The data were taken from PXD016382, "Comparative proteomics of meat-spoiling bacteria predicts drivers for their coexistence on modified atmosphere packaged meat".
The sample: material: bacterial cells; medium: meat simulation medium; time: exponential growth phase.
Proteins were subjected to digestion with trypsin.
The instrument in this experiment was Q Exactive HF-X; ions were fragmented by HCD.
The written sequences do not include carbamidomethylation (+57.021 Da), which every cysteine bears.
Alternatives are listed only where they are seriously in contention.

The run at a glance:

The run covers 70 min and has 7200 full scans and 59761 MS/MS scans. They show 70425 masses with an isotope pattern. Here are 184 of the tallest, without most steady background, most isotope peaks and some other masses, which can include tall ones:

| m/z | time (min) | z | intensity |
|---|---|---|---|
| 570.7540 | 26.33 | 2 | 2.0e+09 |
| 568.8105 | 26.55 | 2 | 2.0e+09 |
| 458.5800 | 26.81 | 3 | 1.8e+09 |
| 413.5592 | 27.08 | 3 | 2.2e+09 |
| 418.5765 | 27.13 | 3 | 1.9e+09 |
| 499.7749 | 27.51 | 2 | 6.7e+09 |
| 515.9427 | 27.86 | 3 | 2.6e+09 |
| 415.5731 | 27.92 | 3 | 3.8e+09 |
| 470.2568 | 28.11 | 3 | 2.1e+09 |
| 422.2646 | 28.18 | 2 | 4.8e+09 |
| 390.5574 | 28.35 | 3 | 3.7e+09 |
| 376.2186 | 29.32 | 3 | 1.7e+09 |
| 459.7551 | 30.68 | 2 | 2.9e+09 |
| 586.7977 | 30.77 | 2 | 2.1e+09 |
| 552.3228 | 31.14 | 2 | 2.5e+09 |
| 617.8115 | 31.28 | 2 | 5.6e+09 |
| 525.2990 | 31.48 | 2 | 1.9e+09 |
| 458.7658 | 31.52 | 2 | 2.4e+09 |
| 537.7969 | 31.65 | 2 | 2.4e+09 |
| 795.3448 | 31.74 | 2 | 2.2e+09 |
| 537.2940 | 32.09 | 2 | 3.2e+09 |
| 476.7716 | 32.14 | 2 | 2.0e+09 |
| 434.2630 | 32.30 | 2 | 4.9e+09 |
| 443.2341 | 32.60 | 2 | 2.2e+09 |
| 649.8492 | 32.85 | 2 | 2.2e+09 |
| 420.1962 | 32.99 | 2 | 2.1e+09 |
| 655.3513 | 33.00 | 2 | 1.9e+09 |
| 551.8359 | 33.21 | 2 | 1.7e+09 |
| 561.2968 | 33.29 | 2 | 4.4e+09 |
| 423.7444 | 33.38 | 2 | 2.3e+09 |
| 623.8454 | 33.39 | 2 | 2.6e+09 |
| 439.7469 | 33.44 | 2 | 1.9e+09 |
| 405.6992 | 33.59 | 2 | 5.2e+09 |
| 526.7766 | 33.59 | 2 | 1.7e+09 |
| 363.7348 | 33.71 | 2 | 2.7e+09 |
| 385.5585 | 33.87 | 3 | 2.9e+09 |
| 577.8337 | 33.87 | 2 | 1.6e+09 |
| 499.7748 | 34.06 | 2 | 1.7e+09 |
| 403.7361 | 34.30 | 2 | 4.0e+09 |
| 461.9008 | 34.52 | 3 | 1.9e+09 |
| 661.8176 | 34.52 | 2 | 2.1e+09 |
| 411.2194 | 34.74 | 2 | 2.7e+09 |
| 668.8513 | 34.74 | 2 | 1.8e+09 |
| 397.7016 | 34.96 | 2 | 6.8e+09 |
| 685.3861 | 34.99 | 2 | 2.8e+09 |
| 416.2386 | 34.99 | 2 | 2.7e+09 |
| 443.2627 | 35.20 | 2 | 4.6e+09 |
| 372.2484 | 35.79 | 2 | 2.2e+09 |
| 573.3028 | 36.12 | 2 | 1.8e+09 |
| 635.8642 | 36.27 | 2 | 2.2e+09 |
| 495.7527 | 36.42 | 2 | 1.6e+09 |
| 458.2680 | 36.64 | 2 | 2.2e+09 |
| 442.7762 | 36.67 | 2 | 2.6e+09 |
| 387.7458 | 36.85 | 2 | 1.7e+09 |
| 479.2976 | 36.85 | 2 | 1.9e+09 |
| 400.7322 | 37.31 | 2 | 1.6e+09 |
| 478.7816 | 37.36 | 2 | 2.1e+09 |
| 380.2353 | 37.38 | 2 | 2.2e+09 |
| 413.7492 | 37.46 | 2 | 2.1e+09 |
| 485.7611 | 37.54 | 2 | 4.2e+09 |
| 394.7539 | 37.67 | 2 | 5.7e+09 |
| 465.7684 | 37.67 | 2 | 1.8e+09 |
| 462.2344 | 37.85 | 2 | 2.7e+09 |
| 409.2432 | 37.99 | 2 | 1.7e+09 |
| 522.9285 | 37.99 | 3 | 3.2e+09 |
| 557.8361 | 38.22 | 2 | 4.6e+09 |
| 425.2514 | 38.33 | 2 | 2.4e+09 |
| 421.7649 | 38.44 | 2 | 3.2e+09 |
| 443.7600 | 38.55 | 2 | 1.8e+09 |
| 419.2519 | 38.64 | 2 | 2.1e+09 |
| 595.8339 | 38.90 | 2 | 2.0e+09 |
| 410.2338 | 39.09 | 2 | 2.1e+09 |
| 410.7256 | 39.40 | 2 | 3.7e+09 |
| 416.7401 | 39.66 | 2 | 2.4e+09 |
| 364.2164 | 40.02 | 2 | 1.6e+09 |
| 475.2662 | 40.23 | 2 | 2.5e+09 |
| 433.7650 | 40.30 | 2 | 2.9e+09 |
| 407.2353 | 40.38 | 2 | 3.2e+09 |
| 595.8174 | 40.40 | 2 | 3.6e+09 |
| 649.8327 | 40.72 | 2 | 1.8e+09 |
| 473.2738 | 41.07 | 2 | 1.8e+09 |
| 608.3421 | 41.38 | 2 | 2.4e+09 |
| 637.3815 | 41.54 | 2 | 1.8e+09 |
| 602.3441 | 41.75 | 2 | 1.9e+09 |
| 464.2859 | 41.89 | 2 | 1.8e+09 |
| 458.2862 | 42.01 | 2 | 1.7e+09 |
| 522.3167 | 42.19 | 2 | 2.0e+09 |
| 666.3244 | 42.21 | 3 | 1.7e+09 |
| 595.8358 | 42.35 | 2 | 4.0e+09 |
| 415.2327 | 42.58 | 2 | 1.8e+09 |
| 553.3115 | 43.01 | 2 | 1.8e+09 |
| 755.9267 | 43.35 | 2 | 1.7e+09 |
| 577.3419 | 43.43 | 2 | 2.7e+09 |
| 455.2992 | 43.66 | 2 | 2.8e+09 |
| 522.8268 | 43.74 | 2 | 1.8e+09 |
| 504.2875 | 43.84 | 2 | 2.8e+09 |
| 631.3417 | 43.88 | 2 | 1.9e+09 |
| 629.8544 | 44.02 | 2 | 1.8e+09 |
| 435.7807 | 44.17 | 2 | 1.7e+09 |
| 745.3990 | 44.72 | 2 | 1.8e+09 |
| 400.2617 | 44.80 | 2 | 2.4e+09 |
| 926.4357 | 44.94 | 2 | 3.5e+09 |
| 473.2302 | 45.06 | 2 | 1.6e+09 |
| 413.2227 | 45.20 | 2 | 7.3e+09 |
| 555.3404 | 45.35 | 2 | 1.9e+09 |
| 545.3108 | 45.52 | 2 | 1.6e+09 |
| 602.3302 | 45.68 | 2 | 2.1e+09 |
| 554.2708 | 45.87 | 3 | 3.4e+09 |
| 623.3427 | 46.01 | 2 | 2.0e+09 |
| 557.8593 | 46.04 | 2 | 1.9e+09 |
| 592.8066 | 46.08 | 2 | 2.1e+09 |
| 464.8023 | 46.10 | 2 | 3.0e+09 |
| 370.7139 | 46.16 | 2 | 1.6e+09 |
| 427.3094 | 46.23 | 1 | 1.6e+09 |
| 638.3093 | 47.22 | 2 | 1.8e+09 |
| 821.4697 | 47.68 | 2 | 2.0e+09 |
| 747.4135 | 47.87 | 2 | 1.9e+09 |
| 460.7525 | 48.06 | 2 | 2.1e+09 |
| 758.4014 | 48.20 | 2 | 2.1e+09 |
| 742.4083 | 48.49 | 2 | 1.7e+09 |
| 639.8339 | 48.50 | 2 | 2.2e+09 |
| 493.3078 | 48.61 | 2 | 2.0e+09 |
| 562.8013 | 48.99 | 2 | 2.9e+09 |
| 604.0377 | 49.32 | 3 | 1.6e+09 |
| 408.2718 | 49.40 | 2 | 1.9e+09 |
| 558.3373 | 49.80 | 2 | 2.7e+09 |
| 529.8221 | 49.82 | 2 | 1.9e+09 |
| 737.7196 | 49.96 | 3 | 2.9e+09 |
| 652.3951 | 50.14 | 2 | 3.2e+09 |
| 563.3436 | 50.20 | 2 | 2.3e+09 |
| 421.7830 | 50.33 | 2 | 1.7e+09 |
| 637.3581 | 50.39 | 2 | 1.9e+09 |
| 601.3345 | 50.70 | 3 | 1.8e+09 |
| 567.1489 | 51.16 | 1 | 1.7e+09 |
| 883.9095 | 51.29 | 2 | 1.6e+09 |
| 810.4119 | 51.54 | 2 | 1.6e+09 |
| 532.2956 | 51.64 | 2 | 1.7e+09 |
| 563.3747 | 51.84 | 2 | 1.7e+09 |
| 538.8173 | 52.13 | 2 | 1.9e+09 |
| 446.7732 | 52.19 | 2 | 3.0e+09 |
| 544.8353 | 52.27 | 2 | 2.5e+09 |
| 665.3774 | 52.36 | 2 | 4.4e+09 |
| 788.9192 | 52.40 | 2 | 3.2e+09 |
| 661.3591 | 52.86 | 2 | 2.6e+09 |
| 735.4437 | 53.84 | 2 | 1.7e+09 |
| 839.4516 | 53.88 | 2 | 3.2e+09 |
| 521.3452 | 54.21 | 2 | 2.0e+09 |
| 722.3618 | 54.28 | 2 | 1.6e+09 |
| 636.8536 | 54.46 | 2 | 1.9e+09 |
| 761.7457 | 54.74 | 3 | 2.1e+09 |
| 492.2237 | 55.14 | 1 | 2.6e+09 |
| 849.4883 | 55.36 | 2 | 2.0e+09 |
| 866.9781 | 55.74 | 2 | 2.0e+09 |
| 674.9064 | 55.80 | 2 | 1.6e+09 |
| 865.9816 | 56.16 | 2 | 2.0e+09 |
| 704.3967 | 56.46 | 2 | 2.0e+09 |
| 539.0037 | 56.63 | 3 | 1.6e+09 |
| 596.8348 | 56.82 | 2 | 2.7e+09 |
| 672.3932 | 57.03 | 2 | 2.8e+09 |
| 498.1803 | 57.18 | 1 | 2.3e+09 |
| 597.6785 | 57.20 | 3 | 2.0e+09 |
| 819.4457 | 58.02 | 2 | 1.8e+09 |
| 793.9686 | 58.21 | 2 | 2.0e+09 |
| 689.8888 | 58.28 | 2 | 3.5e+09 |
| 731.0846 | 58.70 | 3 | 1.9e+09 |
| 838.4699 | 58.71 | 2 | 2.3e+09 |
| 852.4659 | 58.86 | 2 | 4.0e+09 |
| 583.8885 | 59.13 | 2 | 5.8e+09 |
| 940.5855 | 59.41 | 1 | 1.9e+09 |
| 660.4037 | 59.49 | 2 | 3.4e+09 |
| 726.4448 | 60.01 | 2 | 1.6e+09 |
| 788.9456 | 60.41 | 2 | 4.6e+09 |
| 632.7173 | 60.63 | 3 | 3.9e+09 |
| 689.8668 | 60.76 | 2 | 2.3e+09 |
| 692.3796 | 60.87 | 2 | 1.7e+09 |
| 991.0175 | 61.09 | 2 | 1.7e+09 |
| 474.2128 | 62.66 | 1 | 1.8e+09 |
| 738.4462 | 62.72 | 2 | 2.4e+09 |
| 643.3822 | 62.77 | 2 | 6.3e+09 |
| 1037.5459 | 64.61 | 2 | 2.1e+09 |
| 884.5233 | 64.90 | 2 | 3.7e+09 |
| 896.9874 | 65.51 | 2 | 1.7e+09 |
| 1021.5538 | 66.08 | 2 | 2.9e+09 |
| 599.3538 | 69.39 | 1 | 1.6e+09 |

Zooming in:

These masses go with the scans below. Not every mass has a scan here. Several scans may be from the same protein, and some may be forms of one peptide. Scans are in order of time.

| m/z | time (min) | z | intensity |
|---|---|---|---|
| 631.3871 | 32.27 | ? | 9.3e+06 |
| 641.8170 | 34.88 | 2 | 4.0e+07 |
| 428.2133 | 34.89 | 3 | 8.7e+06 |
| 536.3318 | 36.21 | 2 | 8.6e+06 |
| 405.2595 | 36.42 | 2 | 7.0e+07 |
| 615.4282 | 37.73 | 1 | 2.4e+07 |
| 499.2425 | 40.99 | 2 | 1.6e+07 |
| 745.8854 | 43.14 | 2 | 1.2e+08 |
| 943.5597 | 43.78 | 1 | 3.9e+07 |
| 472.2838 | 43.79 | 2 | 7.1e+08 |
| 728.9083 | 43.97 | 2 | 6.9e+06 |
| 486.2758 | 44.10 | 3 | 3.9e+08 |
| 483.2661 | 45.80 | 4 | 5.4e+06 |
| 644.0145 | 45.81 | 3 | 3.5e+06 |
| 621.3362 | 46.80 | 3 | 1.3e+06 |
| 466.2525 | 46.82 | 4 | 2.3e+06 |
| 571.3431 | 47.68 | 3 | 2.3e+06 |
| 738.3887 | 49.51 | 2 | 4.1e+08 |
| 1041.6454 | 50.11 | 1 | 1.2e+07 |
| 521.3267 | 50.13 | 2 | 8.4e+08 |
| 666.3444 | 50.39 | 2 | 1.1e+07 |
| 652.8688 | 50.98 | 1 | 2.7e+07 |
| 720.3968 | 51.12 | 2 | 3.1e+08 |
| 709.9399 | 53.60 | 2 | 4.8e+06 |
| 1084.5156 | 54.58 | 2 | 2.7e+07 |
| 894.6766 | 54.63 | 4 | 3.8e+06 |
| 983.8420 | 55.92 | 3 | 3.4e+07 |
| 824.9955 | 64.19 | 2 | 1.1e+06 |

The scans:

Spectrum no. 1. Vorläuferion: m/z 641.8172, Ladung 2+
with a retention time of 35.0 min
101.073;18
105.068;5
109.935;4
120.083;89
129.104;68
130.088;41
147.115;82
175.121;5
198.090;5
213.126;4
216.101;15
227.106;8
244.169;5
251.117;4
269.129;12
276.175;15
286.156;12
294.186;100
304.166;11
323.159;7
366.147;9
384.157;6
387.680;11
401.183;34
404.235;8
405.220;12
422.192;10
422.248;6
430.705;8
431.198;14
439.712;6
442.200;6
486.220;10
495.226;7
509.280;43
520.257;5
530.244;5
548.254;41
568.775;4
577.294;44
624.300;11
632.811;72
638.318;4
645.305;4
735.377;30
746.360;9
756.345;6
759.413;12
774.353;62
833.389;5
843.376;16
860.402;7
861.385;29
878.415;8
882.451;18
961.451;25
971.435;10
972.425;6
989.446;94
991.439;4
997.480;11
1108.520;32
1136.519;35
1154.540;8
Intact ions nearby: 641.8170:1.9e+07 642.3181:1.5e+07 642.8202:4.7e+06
Peptide: ERDFPESQFK - near certain, 99%
Source protein: Aldoketomutase (CNY62_04295, A0A1D2L2M7)
Peak assignments: imm(Q) (101.073), imm(F) (120.083), y1-H2O (129.104), y1-NH3 (130.088), y1 (147.115), internal SQ-H2O (198.090), internal SQ (216.101), internal PE (227.106), b2-NH3 (269.129), y2-H2O (276.175), b2 (286.156), y2 (294.186), b5^2 (323.159), b3-NH3 (384.157), b6^2 (387.680), b3 (401.183), y3-H2O (404.235), y3-NH3 (405.220), b7-H2O^2 (422.192), y3 (422.248), b7^2 (431.198), internal PESQ (442.200), b8-H2O^2 (486.220), b8^2 (495.226), y4 (509.280), a4 (520.257), b4-H2O (530.244), b4 (548.254), y9-NH3^2 (568.775), y9^2 (577.294), precursor-H2O^2 (632.811), y5 (638.318), b5 (645.305), y6 (735.377), a6 (746.360), b6-H2O (756.345), b6 (774.353), a7 (833.389), b7-H2O (843.376), b7 (861.385), y7 (882.451), a8 (961.451), b8-H2O (971.435), b8-NH3 (972.425), b8 (989.446), y8 (997.480), a9 (1108.520), b9 (1136.519)

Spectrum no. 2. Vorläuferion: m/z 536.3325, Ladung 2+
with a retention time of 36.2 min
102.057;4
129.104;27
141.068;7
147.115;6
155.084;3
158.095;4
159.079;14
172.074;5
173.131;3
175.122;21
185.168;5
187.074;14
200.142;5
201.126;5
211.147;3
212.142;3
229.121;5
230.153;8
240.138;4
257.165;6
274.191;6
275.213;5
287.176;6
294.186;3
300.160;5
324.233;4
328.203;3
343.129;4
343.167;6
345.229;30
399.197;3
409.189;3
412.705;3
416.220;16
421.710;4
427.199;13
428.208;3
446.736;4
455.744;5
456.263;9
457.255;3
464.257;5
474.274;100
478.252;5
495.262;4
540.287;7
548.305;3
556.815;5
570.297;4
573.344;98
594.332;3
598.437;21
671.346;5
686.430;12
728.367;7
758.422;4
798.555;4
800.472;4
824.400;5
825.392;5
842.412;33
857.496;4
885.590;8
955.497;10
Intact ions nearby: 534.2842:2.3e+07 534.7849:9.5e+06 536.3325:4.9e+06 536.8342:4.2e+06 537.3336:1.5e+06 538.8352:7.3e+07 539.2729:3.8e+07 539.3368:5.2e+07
Peptide: GESSIPLIKK - very likely, 90%
Source protein: Putative transaldolase (BTBSAS_120033, A0A2X0QHE5)
Peak assignments: imm(E) (102.057), y1-H2O (129.104), y1 (147.115), a2 (159.079), b2 (187.074), y2 (275.213), b4-H2O (343.129), y5 (598.437), y7 (798.555), y8 (885.590)

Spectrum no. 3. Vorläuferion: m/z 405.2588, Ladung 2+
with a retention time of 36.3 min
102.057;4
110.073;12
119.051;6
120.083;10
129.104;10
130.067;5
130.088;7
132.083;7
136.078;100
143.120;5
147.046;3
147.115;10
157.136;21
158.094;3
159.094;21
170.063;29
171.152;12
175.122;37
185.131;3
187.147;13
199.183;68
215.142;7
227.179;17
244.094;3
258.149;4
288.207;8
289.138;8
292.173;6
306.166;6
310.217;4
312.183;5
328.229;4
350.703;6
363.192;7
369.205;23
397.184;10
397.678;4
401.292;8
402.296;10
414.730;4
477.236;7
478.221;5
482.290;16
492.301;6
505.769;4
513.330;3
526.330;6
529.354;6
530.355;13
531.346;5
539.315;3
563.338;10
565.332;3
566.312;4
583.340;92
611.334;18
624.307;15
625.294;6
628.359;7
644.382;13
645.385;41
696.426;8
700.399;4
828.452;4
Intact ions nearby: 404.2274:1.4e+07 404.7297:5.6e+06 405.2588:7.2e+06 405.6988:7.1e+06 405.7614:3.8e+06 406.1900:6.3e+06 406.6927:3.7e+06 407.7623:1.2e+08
Peptide: ITLHGLR - likely, 65%
Source protein: Tyrosine-type recombinase/integrase (RAK27_19005, A0AAW9K4M2, Carnobacterium maltaromaticum), if the peptide is right
Peak assignments: imm(H) (110.073), y1-NH3 (158.094), y1 (175.122), a2 (187.147), b2 (215.142), y2 (288.207), b3-H2O (310.217), b3 (328.229), y4 (482.290), y6 (696.426)

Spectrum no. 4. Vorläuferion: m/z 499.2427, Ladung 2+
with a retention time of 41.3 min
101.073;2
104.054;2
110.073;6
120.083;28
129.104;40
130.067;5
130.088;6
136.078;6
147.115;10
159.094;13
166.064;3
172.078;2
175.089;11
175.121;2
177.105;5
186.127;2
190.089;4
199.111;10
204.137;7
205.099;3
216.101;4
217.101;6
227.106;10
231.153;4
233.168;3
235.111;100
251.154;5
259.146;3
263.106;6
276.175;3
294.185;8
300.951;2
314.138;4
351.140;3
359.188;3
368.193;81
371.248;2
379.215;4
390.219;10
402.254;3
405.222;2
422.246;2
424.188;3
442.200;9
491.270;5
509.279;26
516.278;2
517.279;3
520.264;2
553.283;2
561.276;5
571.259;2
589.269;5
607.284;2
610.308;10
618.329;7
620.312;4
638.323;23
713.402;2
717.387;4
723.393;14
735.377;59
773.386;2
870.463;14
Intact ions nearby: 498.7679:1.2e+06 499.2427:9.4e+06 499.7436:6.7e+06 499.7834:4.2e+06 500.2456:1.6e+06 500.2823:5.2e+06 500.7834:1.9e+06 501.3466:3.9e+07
Against scan 1, this peptide measures about 285.15 Da lighter. Shared peaks include scan 1's y1, y2, y3, y4, y5 and y6. Shifted by that mass: scan 1's b4 to 263.106 (b2 here).
Peptide: DFPESQFK - near certain, 99%
Source protein: Aldoketomutase (CNY62_04295, A0A1D2L2M7)
Peak assignments: imm(Q) (101.073), imm(F) (120.083), y1-H2O (129.104), y1-NH3 (130.088), y1 (147.115), internal PE-CO (199.111), internal SQ (216.101), internal PE (227.106), a2 (235.111), b2 (263.106), y2 (294.185), internal PES (314.138), y6-H2O^2 (359.188), y6^2 (368.193), y3-NH3 (405.222), y3 (422.246), internal PESQ (442.200), y4-H2O (491.270), y4 (509.279), internal PESQF (589.269), y5-H2O (620.312), y5 (638.323), y6 (735.377)
Apparently also in the isolation window: KFIGYWGK/2 at m/z 499.78, with y2 (204.137), b2 (276.175), y3 (390.219), y4 (553.283), y5 (610.308), y6 (723.393), y7 (870.463)

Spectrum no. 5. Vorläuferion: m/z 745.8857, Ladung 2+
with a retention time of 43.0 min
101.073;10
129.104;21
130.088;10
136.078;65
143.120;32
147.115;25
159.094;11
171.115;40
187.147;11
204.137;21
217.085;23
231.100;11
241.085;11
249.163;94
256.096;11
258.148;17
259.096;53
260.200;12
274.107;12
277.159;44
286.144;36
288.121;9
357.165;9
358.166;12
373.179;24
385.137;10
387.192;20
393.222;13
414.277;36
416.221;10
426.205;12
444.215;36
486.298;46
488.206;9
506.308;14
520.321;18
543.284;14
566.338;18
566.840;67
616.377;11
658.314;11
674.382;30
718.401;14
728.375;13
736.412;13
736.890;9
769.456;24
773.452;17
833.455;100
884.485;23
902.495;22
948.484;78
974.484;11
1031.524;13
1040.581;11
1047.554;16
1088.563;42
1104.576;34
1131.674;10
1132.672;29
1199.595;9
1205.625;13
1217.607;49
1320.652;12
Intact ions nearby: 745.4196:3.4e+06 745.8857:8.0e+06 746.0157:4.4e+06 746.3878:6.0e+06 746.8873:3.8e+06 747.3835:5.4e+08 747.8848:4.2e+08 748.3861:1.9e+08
Peptide: VADTGVDPTELM(ox)VK - near certain, 99%
Source protein: Putative transaldolase (BTBSAS_120033, A0A2X0QHE5)
Peak assignments: y1-H2O (129.104), y1-NH3 (130.088), a2 (143.120), y1 (147.115), b2 (171.115), internal DTG-H2O (256.096), a3 (258.148), internal DTG (274.107), b3 (286.144), internal ADT (288.121), internal DTGV (373.179), b4 (387.192), y3 (393.222), a5 (416.221), b5-H2O (426.205), b5 (444.215), y4 (506.308), b6 (543.284), b7 (658.314), y7-CH4SO (769.456), y7 (833.455), y8-CH4SO (884.485), y8 (948.484), y10-CH4SO (1040.581), y9 (1047.554), y10 (1104.576), y11 (1205.625), y12 (1320.652)

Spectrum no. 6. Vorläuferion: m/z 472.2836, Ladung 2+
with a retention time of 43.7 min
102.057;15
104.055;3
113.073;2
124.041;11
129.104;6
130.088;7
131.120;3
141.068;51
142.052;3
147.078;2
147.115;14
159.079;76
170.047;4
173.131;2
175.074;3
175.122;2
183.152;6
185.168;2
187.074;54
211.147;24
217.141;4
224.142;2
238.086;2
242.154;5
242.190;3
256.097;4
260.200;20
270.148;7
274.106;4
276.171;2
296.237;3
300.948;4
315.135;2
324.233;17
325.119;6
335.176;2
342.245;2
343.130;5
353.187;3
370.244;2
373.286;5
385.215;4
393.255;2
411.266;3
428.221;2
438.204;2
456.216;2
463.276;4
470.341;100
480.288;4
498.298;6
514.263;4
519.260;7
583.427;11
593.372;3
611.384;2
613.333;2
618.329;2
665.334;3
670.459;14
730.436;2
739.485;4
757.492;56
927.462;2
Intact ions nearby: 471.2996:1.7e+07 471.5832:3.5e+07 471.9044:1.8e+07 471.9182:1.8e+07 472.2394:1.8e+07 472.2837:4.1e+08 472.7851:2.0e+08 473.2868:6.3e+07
Compared with scan 2, the neutral mass is about 128.10 Da lighter. The peaks in common include that scan's b2 and y1. Shifted by that mass: that scan's y5 to 470.341 (y4 here), y7 to 670.459 (y6 here), y8 to 757.492 (y7 here).
Peptide: GESSIPLIK - near certain, 99%
Source protein: Putative transaldolase (BTBSAS_120033, A0A2X0QHE5)
Peak assignments: imm(E) (102.057), y1-H2O (129.104), y1-NH3 (130.088), internal SS-CO (147.078), y1 (147.115), a2 (159.079), internal SS (175.074), internal IP-CO (183.152), b2 (187.074), internal IP (211.147), y2-H2O (242.190), b3-H2O (256.097), y2 (260.200), b3 (274.106), internal IPL (324.233), b4-H2O (343.130), y7-H2O^2 (370.244), y3 (373.286), internal SSIP (385.215), internal SIPL (411.266), b5-H2O (456.216), precursor-H2O^2 (463.276), y4 (470.341), y5 (583.427), y6 (670.459), y7-H2O (739.485), y7 (757.492)

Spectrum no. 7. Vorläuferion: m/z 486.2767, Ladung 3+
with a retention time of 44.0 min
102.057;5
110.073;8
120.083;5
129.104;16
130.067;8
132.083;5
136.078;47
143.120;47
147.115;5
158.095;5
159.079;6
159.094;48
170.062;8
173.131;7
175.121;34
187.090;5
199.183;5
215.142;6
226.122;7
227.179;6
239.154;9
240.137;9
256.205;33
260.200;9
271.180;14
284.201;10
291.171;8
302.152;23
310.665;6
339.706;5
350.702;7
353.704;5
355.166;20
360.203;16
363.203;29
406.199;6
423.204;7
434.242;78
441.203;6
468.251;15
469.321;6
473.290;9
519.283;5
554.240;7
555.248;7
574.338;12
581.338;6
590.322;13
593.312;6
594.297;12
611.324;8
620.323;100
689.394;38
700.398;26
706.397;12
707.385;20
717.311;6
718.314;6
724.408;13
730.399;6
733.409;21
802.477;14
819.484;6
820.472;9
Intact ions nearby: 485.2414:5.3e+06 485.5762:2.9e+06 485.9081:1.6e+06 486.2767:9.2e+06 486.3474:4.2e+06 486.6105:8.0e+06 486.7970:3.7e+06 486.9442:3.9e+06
Peptide: QKPGAELLWASTR - near certain, 99%
Source protein: Putative transaldolase (BTBSAS_120033, A0A2X0QHE5)
Peak assignments: imm(E) (102.057), b2-H2O^2 (120.083), y1-NH3 (158.095), internal AS (159.079), imm(W) (159.094), y1 (175.121), internal LL-CO (199.183), internal PGA (226.122), internal LL (227.179), b2-H2O (239.154), b2-NH3 (240.137), y5-NH3^2 (302.152), y5^2 (310.665), b7-H2O^2 (353.704), internal PGAE (355.166), y3 (363.203), y4 (434.242), internal PGAEL (468.251), internal PGAELL (581.338), b6-H2O (593.312), b6-NH3 (594.297), b6 (611.324), y5 (620.323), b7-H2O (706.397), b7-NH3 (707.385), b7 (724.408), y6 (733.409), b8-H2O (819.484), b8-NH3 (820.472)
Apparently also in the isolation window: HDGLMYYTIGQR/3 at m/z 485.24, with y3 (360.203), b4 (423.204), y4 (473.290), y5 (574.338), b6 (717.311)

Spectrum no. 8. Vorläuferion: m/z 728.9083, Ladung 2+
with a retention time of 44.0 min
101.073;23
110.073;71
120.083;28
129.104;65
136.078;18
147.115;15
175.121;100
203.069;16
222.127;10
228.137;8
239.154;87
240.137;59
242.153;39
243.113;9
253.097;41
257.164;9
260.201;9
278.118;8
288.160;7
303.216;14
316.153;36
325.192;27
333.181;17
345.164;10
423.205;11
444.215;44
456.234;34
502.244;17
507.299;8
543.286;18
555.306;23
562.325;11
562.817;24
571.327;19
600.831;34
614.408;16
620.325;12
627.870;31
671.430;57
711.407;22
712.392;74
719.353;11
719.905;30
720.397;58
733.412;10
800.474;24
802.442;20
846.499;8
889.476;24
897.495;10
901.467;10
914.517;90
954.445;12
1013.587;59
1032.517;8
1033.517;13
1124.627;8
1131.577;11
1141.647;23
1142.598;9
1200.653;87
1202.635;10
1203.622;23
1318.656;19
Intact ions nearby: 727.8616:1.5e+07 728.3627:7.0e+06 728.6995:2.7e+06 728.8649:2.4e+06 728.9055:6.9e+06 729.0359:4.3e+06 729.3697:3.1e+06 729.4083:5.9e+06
The same neutral mass as scan 7, at another charge and at about the same time. Shared peaks include scan 7's y1, y5 and y6.
Peptide: QKPGAELLWASTR - very likely, 90%
Source protein: Putative transaldolase (BTBSAS_120033, A0A2X0QHE5)
Peak assignments: a1 (101.073), y1 (175.121), b2-H2O (239.154), b2-NH3 (240.137), b2 (257.164), internal WAS (345.164), y11^2 (600.831), y5 (620.325), precursor-H2O^2 (719.905), precursor-NH3^2 (720.397), y6 (733.412), y7 (846.499), y11 (1200.653)
Apparently also in the isolation window: EKGNSYGFAVNQSGNEELLK/3 at m/z 728.70, with y1 (147.115), y2 (260.201), y7 (802.442), y8 (889.476), b9 (954.445), y10 (1131.577)

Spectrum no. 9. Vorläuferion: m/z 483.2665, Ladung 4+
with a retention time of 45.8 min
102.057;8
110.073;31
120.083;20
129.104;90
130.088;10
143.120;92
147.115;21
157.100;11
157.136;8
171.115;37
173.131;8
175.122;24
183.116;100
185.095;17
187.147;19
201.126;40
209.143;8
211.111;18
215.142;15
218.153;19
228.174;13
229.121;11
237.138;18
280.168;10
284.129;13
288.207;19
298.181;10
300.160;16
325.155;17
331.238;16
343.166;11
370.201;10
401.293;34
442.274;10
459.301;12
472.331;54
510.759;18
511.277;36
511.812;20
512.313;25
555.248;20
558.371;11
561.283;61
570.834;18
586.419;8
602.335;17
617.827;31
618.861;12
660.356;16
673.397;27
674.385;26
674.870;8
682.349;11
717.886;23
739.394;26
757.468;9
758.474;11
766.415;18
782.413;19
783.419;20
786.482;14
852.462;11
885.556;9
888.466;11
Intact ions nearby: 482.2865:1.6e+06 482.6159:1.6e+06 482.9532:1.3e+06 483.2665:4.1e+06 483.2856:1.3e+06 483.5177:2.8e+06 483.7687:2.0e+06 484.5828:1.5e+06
Peptide: GLEVPSILTSGHHANIER - near certain, 99%
Source protein: tRNA (guanine-N(1)-)-methyltransferase (trmD, A0A1D2LVN2)
Peak assignments: imm(E) (102.057), imm(H) (110.073), a2 (143.120), b2 (171.115), y1 (175.122), internal PSI-H2O (280.168), internal PSI (298.181), b3 (300.160), y6^2 (370.201), y9^2 (510.759), y14^3 (511.277), internal PSILT (512.313), y10^2 (561.283), y5 (602.335), y11^2 (617.827), y13^2 (717.886), y6 (739.394), y14^2 (766.415)

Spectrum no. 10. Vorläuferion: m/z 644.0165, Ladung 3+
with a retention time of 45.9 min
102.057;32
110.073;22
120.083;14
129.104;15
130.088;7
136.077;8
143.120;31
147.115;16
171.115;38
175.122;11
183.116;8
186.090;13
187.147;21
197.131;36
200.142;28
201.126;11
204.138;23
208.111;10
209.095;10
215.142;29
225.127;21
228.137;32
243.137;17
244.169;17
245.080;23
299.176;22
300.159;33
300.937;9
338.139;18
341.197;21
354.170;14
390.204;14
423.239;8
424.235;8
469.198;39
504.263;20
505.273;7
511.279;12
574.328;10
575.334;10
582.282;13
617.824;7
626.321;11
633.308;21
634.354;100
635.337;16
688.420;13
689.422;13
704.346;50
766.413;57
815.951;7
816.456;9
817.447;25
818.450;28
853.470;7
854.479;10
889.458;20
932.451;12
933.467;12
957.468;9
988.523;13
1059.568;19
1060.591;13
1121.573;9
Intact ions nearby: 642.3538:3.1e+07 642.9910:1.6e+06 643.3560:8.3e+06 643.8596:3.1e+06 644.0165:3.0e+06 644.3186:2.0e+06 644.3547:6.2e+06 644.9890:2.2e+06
Same neutral mass as scan 9, at another charge and at about the same time. The peaks in common include scan 9's b2, b3, y1, y11^2 and y14^2.
Peptide: GLEVPSILTSGHHANIER - very likely, 90%
Source protein: tRNA (guanine-N(1)-)-methyltransferase (trmD, A0A1D2LVN2)
Peak assignments: imm(E) (102.057), imm(H) (110.073), a2 (143.120), b2 (171.115), y1 (175.122), b3 (300.159), y11^2 (617.824), y14^2 (766.413), y15^2 (815.951), y15^2 13C (816.456), y8 (933.467), y10 (1121.573)

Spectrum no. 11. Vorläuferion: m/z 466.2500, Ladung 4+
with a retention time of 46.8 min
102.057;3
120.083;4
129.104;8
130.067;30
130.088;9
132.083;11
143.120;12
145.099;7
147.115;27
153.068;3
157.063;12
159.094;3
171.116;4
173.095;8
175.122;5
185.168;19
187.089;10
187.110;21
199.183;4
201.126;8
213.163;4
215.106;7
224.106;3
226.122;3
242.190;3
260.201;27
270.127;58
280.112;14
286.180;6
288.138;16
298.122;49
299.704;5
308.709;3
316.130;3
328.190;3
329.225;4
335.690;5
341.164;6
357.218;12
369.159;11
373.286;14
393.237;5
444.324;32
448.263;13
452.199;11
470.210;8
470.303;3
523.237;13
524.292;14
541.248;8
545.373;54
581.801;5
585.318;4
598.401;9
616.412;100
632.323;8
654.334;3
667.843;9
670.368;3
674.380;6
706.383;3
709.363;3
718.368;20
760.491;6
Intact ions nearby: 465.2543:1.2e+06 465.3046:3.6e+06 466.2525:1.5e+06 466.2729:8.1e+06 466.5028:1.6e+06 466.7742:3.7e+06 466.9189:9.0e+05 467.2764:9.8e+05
Peptide: LVDVTATDFRPFSTHR - very likely, 90%
Source protein: tRNA (guanine-N(1)-)-methyltransferase (trmD, A0A1D2LVN2)
Peak assignments: imm(F) (120.083), y1 (175.122), a2 (185.168), b2 (213.163), b3 (328.190), y9^2 (581.801), y10^2 (632.323), y11^2 (667.843), y12-H2O^2 (709.363), y12^2 (718.368)

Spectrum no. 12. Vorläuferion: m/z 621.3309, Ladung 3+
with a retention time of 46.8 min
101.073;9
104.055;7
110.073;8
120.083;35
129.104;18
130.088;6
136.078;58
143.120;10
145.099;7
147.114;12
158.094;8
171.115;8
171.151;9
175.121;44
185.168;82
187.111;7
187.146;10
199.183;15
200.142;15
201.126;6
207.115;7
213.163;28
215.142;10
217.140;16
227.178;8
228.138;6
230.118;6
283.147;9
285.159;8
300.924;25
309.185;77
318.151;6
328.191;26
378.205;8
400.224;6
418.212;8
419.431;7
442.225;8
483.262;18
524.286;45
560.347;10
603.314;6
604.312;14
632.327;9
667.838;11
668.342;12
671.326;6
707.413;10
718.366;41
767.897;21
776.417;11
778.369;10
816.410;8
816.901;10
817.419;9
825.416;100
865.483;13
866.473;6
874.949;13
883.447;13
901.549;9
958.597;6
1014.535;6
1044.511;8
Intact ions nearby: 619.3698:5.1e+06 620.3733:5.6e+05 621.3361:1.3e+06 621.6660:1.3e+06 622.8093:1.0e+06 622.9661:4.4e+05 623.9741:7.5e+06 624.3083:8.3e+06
Same neutral mass as scan 11, at another charge and at about the same time. Recurring here: that scan's b2, b3, y1, y10^2, y11^2 and y12^2.
Peptide: LVDVTATDFRPFSTHR - near certain, 99%
Source protein: tRNA (guanine-N(1)-)-methyltransferase (trmD, A0A1D2LVN2)
Peak assignments: imm(H) (110.073), imm(F) (120.083), y1-NH3 (158.094), y1 (175.121), a2 (185.168), internal VT (201.126), y3^2 (207.115), b2 (213.163), b3 (328.191), y8^2 (524.286), y10^2 (632.327), y11^2 (667.838), y11^2 13C (668.342), y12^2 (718.366), y13^2 (767.897), y14-H2O^2 (816.410), y14-NH3^2 (816.901), y14^2 (825.416), y15^2 (874.949)

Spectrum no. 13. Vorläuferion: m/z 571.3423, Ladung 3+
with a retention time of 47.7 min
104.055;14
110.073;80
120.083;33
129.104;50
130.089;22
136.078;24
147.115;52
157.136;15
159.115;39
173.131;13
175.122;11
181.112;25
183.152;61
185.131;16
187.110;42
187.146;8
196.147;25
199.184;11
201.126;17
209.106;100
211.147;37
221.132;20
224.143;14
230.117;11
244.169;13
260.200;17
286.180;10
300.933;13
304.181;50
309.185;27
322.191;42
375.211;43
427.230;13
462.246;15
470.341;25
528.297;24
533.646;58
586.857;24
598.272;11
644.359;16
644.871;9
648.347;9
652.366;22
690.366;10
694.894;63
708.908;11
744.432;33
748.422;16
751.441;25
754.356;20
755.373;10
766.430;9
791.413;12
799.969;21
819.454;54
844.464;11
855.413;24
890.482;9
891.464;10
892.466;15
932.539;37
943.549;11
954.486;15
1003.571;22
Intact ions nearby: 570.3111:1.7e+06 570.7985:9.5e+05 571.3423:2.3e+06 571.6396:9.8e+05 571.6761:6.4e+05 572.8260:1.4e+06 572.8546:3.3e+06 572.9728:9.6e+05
Relative to scan 6, the neutral mass is about 768.45 Da heavier. Shared peaks include that scan's y1, y2 and y4.
Peptide: IPITN(deam)TKGESSIPLIK - near certain, 98%
Source protein: Putative transaldolase (BTBSAS_120033, A0A2X0QHE5)
Peak assignments: y1-H2O (129.104), y1-NH3 (130.089), y1 (147.115), a2 (183.152), y3^2 (187.146), b2 (211.147), y2 (260.200), y4 (470.341), y15^3 (533.646), y11^2 (586.857), y13^2 (694.894), y14^2 (751.441), y15^2 (799.969), y9 (943.549)

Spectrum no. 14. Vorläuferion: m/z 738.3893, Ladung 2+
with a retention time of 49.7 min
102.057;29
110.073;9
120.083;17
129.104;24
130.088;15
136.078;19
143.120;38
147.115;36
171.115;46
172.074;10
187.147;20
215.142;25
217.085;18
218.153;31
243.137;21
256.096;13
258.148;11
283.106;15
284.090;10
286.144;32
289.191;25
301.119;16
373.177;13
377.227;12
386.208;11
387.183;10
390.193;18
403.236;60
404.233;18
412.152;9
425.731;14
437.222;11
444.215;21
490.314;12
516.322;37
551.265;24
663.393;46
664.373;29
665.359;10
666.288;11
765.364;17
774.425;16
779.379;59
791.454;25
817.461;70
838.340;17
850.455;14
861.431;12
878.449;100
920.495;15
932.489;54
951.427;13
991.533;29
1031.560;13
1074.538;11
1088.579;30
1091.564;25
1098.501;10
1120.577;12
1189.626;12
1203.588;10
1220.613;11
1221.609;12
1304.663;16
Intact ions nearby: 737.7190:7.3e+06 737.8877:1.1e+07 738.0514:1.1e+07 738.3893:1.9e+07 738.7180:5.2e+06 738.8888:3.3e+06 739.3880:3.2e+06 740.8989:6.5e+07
Peptide: VADTGVDPTELMVK selected as M+1 - near certain, 99%
Source protein: Putative transaldolase (BTBSAS_120033, A0A2X0QHE5)
Peak assignments: imm(E) (102.057), y1-H2O (129.104), y1-NH3 (130.088), a2 (143.120), y1 (147.115), b2 (171.115), a3 (258.148), b3 (286.144), internal DTGV (373.177), y3 (377.227), b5 (444.215), y4 (490.314), y7 (817.461), y8 (932.489), y9 (1031.560), y10 (1088.579), y11 (1189.626), y12 (1304.663)

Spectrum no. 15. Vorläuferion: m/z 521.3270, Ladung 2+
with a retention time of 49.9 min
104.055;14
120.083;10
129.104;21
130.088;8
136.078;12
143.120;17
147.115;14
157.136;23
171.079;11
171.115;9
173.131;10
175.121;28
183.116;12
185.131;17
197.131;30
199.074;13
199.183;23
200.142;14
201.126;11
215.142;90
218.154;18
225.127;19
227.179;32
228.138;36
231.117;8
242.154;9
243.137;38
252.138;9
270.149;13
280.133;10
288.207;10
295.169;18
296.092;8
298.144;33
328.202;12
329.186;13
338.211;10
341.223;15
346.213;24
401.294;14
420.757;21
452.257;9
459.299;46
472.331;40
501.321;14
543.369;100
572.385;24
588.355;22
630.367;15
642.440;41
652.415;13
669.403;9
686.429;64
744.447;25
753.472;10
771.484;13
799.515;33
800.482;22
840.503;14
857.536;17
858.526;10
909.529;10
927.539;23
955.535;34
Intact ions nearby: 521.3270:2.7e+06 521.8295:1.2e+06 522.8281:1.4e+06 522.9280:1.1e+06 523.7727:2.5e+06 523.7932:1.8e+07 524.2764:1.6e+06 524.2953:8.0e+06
Peptide: ELINIIQAK - near certain, 99%
Source protein: Putative transaldolase (BTBSAS_120033, A0A2X0QHE5)
Peak assignments: y1-H2O (129.104), y1-NH3 (130.088), y1 (147.115), y2-H2O (200.142), y2-NH3 (201.126), a2 (215.142), y2 (218.154), b2-H2O (225.127), b2 (243.137), y3-H2O (328.202), y3-NH3 (329.186), b3-H2O (338.211), internal LIN (341.223), y3 (346.213), b4-H2O (452.257), y4 (459.299), y5 (572.385), y6-NH3 (669.403), y6 (686.429), y7 (799.515)

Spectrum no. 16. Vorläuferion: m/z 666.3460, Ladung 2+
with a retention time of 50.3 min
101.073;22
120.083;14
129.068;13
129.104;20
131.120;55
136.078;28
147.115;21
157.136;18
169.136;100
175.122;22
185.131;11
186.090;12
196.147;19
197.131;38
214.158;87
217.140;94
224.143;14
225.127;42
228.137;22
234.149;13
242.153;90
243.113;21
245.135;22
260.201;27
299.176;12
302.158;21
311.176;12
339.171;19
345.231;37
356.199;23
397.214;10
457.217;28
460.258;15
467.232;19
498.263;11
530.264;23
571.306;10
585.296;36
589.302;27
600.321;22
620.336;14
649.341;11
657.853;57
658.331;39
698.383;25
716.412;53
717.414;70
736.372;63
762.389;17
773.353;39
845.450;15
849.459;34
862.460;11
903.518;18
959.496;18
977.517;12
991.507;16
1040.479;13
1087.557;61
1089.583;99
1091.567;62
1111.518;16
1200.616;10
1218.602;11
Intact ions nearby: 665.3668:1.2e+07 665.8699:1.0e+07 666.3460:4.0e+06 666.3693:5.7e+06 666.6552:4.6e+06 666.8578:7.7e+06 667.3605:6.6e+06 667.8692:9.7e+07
Peptide: LMGANFISTYSK - near certain, 99%
Source protein: Pentapeptide repeat-containing protein (CNY62_04520, A0A291KES3)
Peak assignments: imm(F) (120.083), y1-H2O (129.104), imm(Y) (136.078), y1 (147.115), a2 (217.140), y2 (234.149), internal GAN (243.113), b2 (245.135), b3 (302.158), y3 (397.214), y4 (498.263), y5 (585.296), y6 (698.383), y7 (845.450), y8 (959.496), y10 (1087.557), y11 (1218.602)
Apparently also in the isolation window: QINQLFEDGIR/2 at m/z 666.86, with y1 (175.122), b2 (242.153), y3 (345.231), b3 (356.199), y4 (460.258), y5 (589.302), y6 (736.372), y7 (849.459), y8 (977.517), y9 (1091.567)

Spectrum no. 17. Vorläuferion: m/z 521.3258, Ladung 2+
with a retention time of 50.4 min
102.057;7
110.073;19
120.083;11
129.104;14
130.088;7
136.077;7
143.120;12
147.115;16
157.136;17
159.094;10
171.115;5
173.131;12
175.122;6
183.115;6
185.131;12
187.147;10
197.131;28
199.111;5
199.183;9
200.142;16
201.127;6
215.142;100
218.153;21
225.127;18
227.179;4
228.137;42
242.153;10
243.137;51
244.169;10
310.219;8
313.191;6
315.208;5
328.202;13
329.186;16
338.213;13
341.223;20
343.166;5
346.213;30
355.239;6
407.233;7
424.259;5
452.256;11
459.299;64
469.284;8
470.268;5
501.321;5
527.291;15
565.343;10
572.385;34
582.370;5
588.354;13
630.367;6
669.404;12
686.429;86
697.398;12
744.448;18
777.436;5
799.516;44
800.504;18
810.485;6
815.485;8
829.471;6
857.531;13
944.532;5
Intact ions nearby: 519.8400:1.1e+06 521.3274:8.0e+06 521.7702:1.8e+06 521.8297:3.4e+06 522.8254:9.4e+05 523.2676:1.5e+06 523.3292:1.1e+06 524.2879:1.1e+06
Same precursor as scan 15 and at about the same time. Recurring here: that scan's b2, y1, y2, y3, y4, y5, y6 and y7.
Peptide: ELINIIQAK - near certain, 99%
Source protein: Putative transaldolase (BTBSAS_120033, A0A2X0QHE5)
Peak assignments: a1 (102.057), y1-H2O (129.104), y1-NH3 (130.088), y1 (147.115), internal LI-CO (199.183), y2-H2O (200.142), y2-NH3 (201.127), a2 (215.142), y2 (218.153), b2-H2O (225.127), internal LI (227.179), internal IN (228.137), internal IQ (242.153), b2 (243.137), internal IQA (313.191), y3-H2O (328.202), y3-NH3 (329.186), b3-H2O (338.213), internal LIN (341.223), y3 (346.213), internal IIQ (355.239), b4-H2O (452.256), y4 (459.299), internal NIIQ (469.284), b4 (470.268), b5-H2O (565.343), y5 (572.385), y6-NH3 (669.404), y6 (686.429), y7 (799.516)

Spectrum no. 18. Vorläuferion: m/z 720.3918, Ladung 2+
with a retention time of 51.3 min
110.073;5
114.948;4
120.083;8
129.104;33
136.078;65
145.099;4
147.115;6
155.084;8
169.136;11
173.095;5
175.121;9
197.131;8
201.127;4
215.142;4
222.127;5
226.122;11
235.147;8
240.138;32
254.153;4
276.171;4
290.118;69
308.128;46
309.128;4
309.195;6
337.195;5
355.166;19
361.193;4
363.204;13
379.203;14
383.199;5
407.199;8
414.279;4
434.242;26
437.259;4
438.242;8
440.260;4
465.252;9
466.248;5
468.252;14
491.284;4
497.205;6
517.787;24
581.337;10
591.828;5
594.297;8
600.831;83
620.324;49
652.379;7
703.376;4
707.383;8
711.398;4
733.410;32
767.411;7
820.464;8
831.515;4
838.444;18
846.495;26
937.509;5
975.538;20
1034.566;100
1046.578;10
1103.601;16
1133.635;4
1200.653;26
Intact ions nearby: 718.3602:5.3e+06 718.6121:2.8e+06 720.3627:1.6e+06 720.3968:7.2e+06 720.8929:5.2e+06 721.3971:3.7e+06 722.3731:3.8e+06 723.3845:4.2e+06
Against scan 8, the neutral mass is about 17.03 Da lighter. Recurring here: scan 8's y1, y5, y6, y7, y11 and y11^2. Moved by the same mass: that scan's b2 to 240.138.
Peptide: (pyro)-QKPGAELLWASTR - very likely, 90%
Source protein: Putative transaldolase (BTBSAS_120033, A0A2X0QHE5)
Peak assignments: y1 (175.121), b2-H2O (222.127), internal PGA (226.122), b2 (240.138), y2 (276.171), a3 (309.195), b3 (337.195), internal PGAE (355.166), y3 (363.204), y4 (434.242), a5 (437.259), b5 (465.252), internal PGAEL (468.252), internal PGAELL (581.337), y11-H2O^2 (591.828), b6 (594.297), y11^2 (600.831), y5 (620.324), b7 (707.383), precursor-H2O^2 (711.398), y6 (733.410), b8 (820.464), y7 (846.495), y8 (975.538), y9 (1046.578), y10 (1103.601), y11 (1200.653)
Apparently also in the isolation window: GSYVPVADTISGFK/2 at m/z 720.88, with y1 (147.115), b3 (308.128), b4 (407.199), y4 (438.242), y6 (652.379), y8 (838.444), y9 (937.509), y10 (1034.566), y11 (1133.635)

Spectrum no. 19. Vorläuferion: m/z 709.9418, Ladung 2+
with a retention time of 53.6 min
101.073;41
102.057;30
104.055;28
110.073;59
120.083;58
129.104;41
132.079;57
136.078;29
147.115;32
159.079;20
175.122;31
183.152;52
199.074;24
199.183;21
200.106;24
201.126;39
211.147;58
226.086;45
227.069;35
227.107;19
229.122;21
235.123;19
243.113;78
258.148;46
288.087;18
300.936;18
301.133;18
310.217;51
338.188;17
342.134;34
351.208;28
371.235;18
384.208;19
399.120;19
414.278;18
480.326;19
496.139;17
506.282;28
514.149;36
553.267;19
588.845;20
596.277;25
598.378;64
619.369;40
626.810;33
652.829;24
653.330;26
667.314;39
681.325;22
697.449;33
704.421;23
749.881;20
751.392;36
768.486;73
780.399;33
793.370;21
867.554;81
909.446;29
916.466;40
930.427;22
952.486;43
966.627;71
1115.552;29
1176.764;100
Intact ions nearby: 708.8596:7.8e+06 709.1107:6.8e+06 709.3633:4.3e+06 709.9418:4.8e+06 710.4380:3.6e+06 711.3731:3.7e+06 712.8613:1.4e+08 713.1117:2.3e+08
Peptide: NQPIVVAVPVNLR - near certain, 99%
Source protein: Alcohol acetyltransferase (CNY62_03510, A0A1D2K1Z8)
Peak assignments: imm(Q) (101.073), y1 (175.122), b2-NH3 (226.086), b2 (243.113), internal PIV (310.217), internal PIVVA (480.326), y5 (598.378), y6 (697.449), b7-H2O (704.421), y7 (768.486), y8 (867.554), y9 (966.627), y11 (1176.764)

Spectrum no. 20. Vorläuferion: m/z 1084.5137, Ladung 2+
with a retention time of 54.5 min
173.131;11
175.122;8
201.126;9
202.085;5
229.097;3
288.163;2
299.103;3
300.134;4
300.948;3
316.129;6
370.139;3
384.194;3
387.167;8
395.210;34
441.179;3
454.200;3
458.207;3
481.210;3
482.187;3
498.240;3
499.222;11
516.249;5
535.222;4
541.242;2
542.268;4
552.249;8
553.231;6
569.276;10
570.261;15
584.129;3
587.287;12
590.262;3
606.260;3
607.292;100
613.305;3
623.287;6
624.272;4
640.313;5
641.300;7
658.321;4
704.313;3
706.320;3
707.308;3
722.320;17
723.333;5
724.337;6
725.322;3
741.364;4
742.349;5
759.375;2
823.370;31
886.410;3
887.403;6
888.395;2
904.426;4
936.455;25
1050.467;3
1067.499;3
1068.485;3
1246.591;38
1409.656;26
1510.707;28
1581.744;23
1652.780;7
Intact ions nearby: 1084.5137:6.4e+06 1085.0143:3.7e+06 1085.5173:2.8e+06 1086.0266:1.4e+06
Peptide: SLSNNAATYYFITDPDGYR - near certain, 99%
Source protein: Aldoketomutase (CNY62_04295, A0A1D2L2M7)
Peak assignments: a2 (173.131), y1 (175.122), b2 (201.126), internal SN (202.085), internal NN (229.097), b3 (288.163), internal NNA (300.134), internal SNN (316.129), b4-H2O (384.194), internal SNNA (387.167), y3 (395.210), b5-H2O (498.240), b5-NH3 (499.222), b5 (516.249), y9^2 (542.268), b6-H2O (569.276), b6-NH3 (570.261), b6 (587.287), y5-NH3 (590.262), y5 (607.292), b7-H2O (640.313), b7-NH3 (641.300), b7 (658.321), y6-H2O (704.313), y6 (722.320), b8-H2O (741.364), b8-NH3 (742.349), b8 (759.375), y7 (823.370), b9-H2O (904.426), y8 (936.455), b10-H2O (1067.499), b10-NH3 (1068.485), y10 (1246.591), y11 (1409.656), y12 (1510.707), y13 (1581.744), y14 (1652.780)

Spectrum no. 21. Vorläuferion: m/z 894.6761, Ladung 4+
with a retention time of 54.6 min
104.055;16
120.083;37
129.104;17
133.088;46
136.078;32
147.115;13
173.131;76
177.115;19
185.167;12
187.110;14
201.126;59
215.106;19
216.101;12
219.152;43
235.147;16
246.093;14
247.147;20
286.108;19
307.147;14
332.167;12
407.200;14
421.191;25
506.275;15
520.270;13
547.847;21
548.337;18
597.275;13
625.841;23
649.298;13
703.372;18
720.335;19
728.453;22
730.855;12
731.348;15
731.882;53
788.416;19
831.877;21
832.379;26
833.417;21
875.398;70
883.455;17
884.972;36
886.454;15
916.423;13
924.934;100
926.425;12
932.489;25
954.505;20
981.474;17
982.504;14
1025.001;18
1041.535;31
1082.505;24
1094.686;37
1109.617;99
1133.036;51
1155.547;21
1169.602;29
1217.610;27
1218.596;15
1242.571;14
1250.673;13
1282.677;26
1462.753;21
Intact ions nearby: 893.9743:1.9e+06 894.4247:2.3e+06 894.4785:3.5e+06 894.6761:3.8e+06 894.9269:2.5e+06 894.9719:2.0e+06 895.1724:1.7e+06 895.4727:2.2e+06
Peptide: SIMNSTNFTNTVTDSIVSSDAFSPHTHYVNCK selected as M+1 - likely, 80%
Source protein: Pentapeptide repeat-containing protein (CNY62_04520, A0A291KES3), if the peptide is right
Peak assignments: imm(M) (104.055), imm(F) (120.083), y1-H2O (129.104), imm(Y) (136.078), y1 (147.115), a2 (173.131), b2 (201.126), y2 (307.147), b3 (332.167), y3 (421.191), y4 (520.270), y12^2 (730.855), y14^2 (831.877), y14^2 13C (832.379), y15^2 (875.398), y16-NH3^2 (916.423), y16^2 (924.934), y17^2 (981.474), y18^2 (1025.001), y19^2 (1082.505), y20^2 (1133.036), y9 (1155.547), y10 (1242.571)

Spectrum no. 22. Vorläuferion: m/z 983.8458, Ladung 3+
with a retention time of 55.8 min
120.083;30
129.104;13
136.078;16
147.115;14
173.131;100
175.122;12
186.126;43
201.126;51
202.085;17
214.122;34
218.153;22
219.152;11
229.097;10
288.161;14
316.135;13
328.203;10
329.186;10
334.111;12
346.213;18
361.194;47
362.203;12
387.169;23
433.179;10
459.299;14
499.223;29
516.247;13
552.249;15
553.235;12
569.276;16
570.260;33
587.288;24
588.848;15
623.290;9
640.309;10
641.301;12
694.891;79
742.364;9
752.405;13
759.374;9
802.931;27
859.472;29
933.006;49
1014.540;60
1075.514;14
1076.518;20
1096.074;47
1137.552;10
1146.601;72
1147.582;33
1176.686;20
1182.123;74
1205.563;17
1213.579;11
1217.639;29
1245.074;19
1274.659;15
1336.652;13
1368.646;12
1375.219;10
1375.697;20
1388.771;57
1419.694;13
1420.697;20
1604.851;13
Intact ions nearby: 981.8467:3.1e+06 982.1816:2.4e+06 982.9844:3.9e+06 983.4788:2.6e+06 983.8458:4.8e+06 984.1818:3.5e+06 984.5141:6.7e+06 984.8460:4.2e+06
Compared with scan 20, the neutral mass is about 781.50 Da heavier. Recurring here: that scan's b2, b3, b5, b6 and b8. Moved by the same mass, divided by the ion's charge: scan 20's y3 to 1176.686 (y10 here), y5 to 1388.771 (y12 here), y7 to 1604.851 (y14 here), y9^2 to 933.006 (y16^2 here).
Peptide: SLSNNAATYYFITDPDGYRIEVIQAK - very likely, 90%
Source protein: Aldoketomutase (CNY62_04295, A0A1D2L2M7)
Peak assignments: imm(F) (120.083), y1-H2O (129.104), imm(Y) (136.078), y1 (147.115), a2 (173.131), b2 (201.126), internal SN (202.085), y2 (218.153), internal NN (229.097), b3 (288.161), y3-H2O (328.203), y3-NH3 (329.186), y3 (346.213), internal SNNA (387.169), internal PDGY (433.179), y4 (459.299), b5-NH3 (499.223), b5 (516.247), b6-H2O (569.276), b6-NH3 (570.260), b6 (587.288), y10^2 (588.848), b7-H2O (640.309), b7-NH3 (641.301), y12^2 (694.891), y13^2 (752.405), b8 (759.374), y14^2 (802.931), y15^2 (859.472), y16^2 (933.006), y17^2 (1014.540), b19^2 (1075.514), y18^2 (1096.074), y19^2 (1146.601), y10 (1176.686), y20^2 (1182.123), y21^2 (1217.639), y22^2 (1274.659), y12 (1388.771), y14 (1604.851)

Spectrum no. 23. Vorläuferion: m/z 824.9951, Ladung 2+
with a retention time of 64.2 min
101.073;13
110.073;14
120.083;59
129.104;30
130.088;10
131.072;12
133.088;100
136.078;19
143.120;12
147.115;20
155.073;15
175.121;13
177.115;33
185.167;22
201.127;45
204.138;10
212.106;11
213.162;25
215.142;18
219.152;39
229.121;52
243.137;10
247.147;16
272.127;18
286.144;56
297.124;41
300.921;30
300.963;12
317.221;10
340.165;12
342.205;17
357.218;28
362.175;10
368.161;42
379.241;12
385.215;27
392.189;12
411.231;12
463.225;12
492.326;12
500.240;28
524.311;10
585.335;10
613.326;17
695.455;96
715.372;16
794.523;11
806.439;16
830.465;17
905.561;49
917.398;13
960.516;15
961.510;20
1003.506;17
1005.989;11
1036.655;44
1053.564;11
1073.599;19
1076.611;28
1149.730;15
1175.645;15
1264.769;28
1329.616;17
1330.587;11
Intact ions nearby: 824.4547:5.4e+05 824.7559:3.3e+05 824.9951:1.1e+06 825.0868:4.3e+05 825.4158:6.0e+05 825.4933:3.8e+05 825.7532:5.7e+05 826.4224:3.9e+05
Peptide: DIGVDIIT(fo)VPPAIIGK - very likely, 90%
Source protein: Putative transaldolase (BTBSAS_120033, A0A2X0QHE5)
Peak assignments: y1-H2O (129.104), y1-NH3 (130.088), y1 (147.115), a2 (201.127), y2 (204.138), b2 (229.121), internal GVD (272.127), b3 (286.144), y3 (317.221), internal DII (342.205), a4 (357.218), internal PPAI (379.241), b4 (385.215), internal PPAII (492.326), b5 (500.240), a6 (585.335), b6 (613.326), y7 (695.455), y8 (794.523), y9-H2O (905.561), y10 (1036.655), y11 (1149.730), y12 (1264.769)

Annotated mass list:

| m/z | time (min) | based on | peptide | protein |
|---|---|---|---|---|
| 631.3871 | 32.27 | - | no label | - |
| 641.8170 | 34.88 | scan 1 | ERDFPESQFK | Aldoketomutase (A0A1D2L2M7) |
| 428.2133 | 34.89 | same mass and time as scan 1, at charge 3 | ERDFPESQFK | Aldoketomutase (A0A1D2L2M7) |
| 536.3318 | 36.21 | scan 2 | GESSIPLIKK | Putative transaldolase (A0A2X0QHE5) |
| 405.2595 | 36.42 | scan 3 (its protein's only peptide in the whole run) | ITLHGLR (uncertain) | Tyrosine-type recombinase/integrase (A0AAW9K4M2), if the peptide is right (rests on one peptide) |
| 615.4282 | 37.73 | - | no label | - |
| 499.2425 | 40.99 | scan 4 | DFPESQFK | Aldoketomutase (A0A1D2L2M7) |
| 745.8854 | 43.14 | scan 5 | VADTGVDPTELM(ox)VK | Putative transaldolase (A0A2X0QHE5) |
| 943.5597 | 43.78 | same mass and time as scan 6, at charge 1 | GESSIPLIK | Putative transaldolase (A0A2X0QHE5) |
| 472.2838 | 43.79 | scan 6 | GESSIPLIK | Putative transaldolase (A0A2X0QHE5) |
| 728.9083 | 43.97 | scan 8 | QKPGAELLWASTR | Putative transaldolase (A0A2X0QHE5) |
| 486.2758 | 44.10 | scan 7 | QKPGAELLWASTR | Putative transaldolase (A0A2X0QHE5) |
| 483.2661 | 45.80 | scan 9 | GLEVPSILTSGHHANIER | trmD |
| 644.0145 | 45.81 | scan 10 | GLEVPSILTSGHHANIER | trmD |
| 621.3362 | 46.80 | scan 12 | LVDVTATDFRPFSTHR | trmD |
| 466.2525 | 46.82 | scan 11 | LVDVTATDFRPFSTHR | trmD |
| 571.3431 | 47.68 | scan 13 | IPITN(deam)TKGESSIPLIK | Putative transaldolase (A0A2X0QHE5) |
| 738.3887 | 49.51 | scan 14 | VADTGVDPTELMVK selected as M+1 | Putative transaldolase (A0A2X0QHE5) |
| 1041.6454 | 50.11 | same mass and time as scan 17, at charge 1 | ELINIIQAK | Putative transaldolase (A0A2X0QHE5) |
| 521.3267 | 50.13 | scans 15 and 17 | ELINIIQAK | Putative transaldolase (A0A2X0QHE5) |
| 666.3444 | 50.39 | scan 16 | LMGANFISTYSK | Pentapeptide repeat-containing protein (A0A291KES3) |
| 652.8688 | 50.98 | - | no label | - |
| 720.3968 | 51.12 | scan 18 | (pyro)-QKPGAELLWASTR | Putative transaldolase (A0A2X0QHE5) |
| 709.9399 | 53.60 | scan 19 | NQPIVVAVPVNLR | Alcohol acetyltransferase (A0A1D2K1Z8) |
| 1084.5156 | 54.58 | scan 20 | SLSNNAATYYFITDPDGYR | Aldoketomutase (A0A1D2L2M7) |
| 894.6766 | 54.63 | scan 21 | SIMNSTNFTNTVTDSIVSSDAFSPHTHYVNCK selected as M+1 (uncertain) | Pentapeptide repeat-containing protein (A0A291KES3), if the peptide is right |
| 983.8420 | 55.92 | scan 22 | SLSNNAATYYFITDPDGYRIEVIQAK | Aldoketomutase (A0A1D2L2M7) |
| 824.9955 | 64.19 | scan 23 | DIGVDIIT(fo)VPPAIIGK | Putative transaldolase (A0A2X0QHE5) |

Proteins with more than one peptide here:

- Scans 1, 4, 20 and 22: 4 peptides of Aldoketomutase (CNY62_04295, A0A1D2L2M7). These scans cover residues 33-42 and 104-129 of its 129 residues.
- Scans 2, 5, 6, 7, 8, 13, 14, 15, 17, 18 and 23: 7 peptides of Putative transaldolase (BTBSAS_120033, A0A2X0QHE5). These scans cover residues 90-106, 147-160 and 167-204 of its 235 residues.
- Scans 9, 10, 11 and 12: 2 peptides of tRNA (guanine-N(1)-)-methyltransferase (trmD, A0A1D2LVN2). These scans cover residues 30-45 and 188-205 of its 249 residues.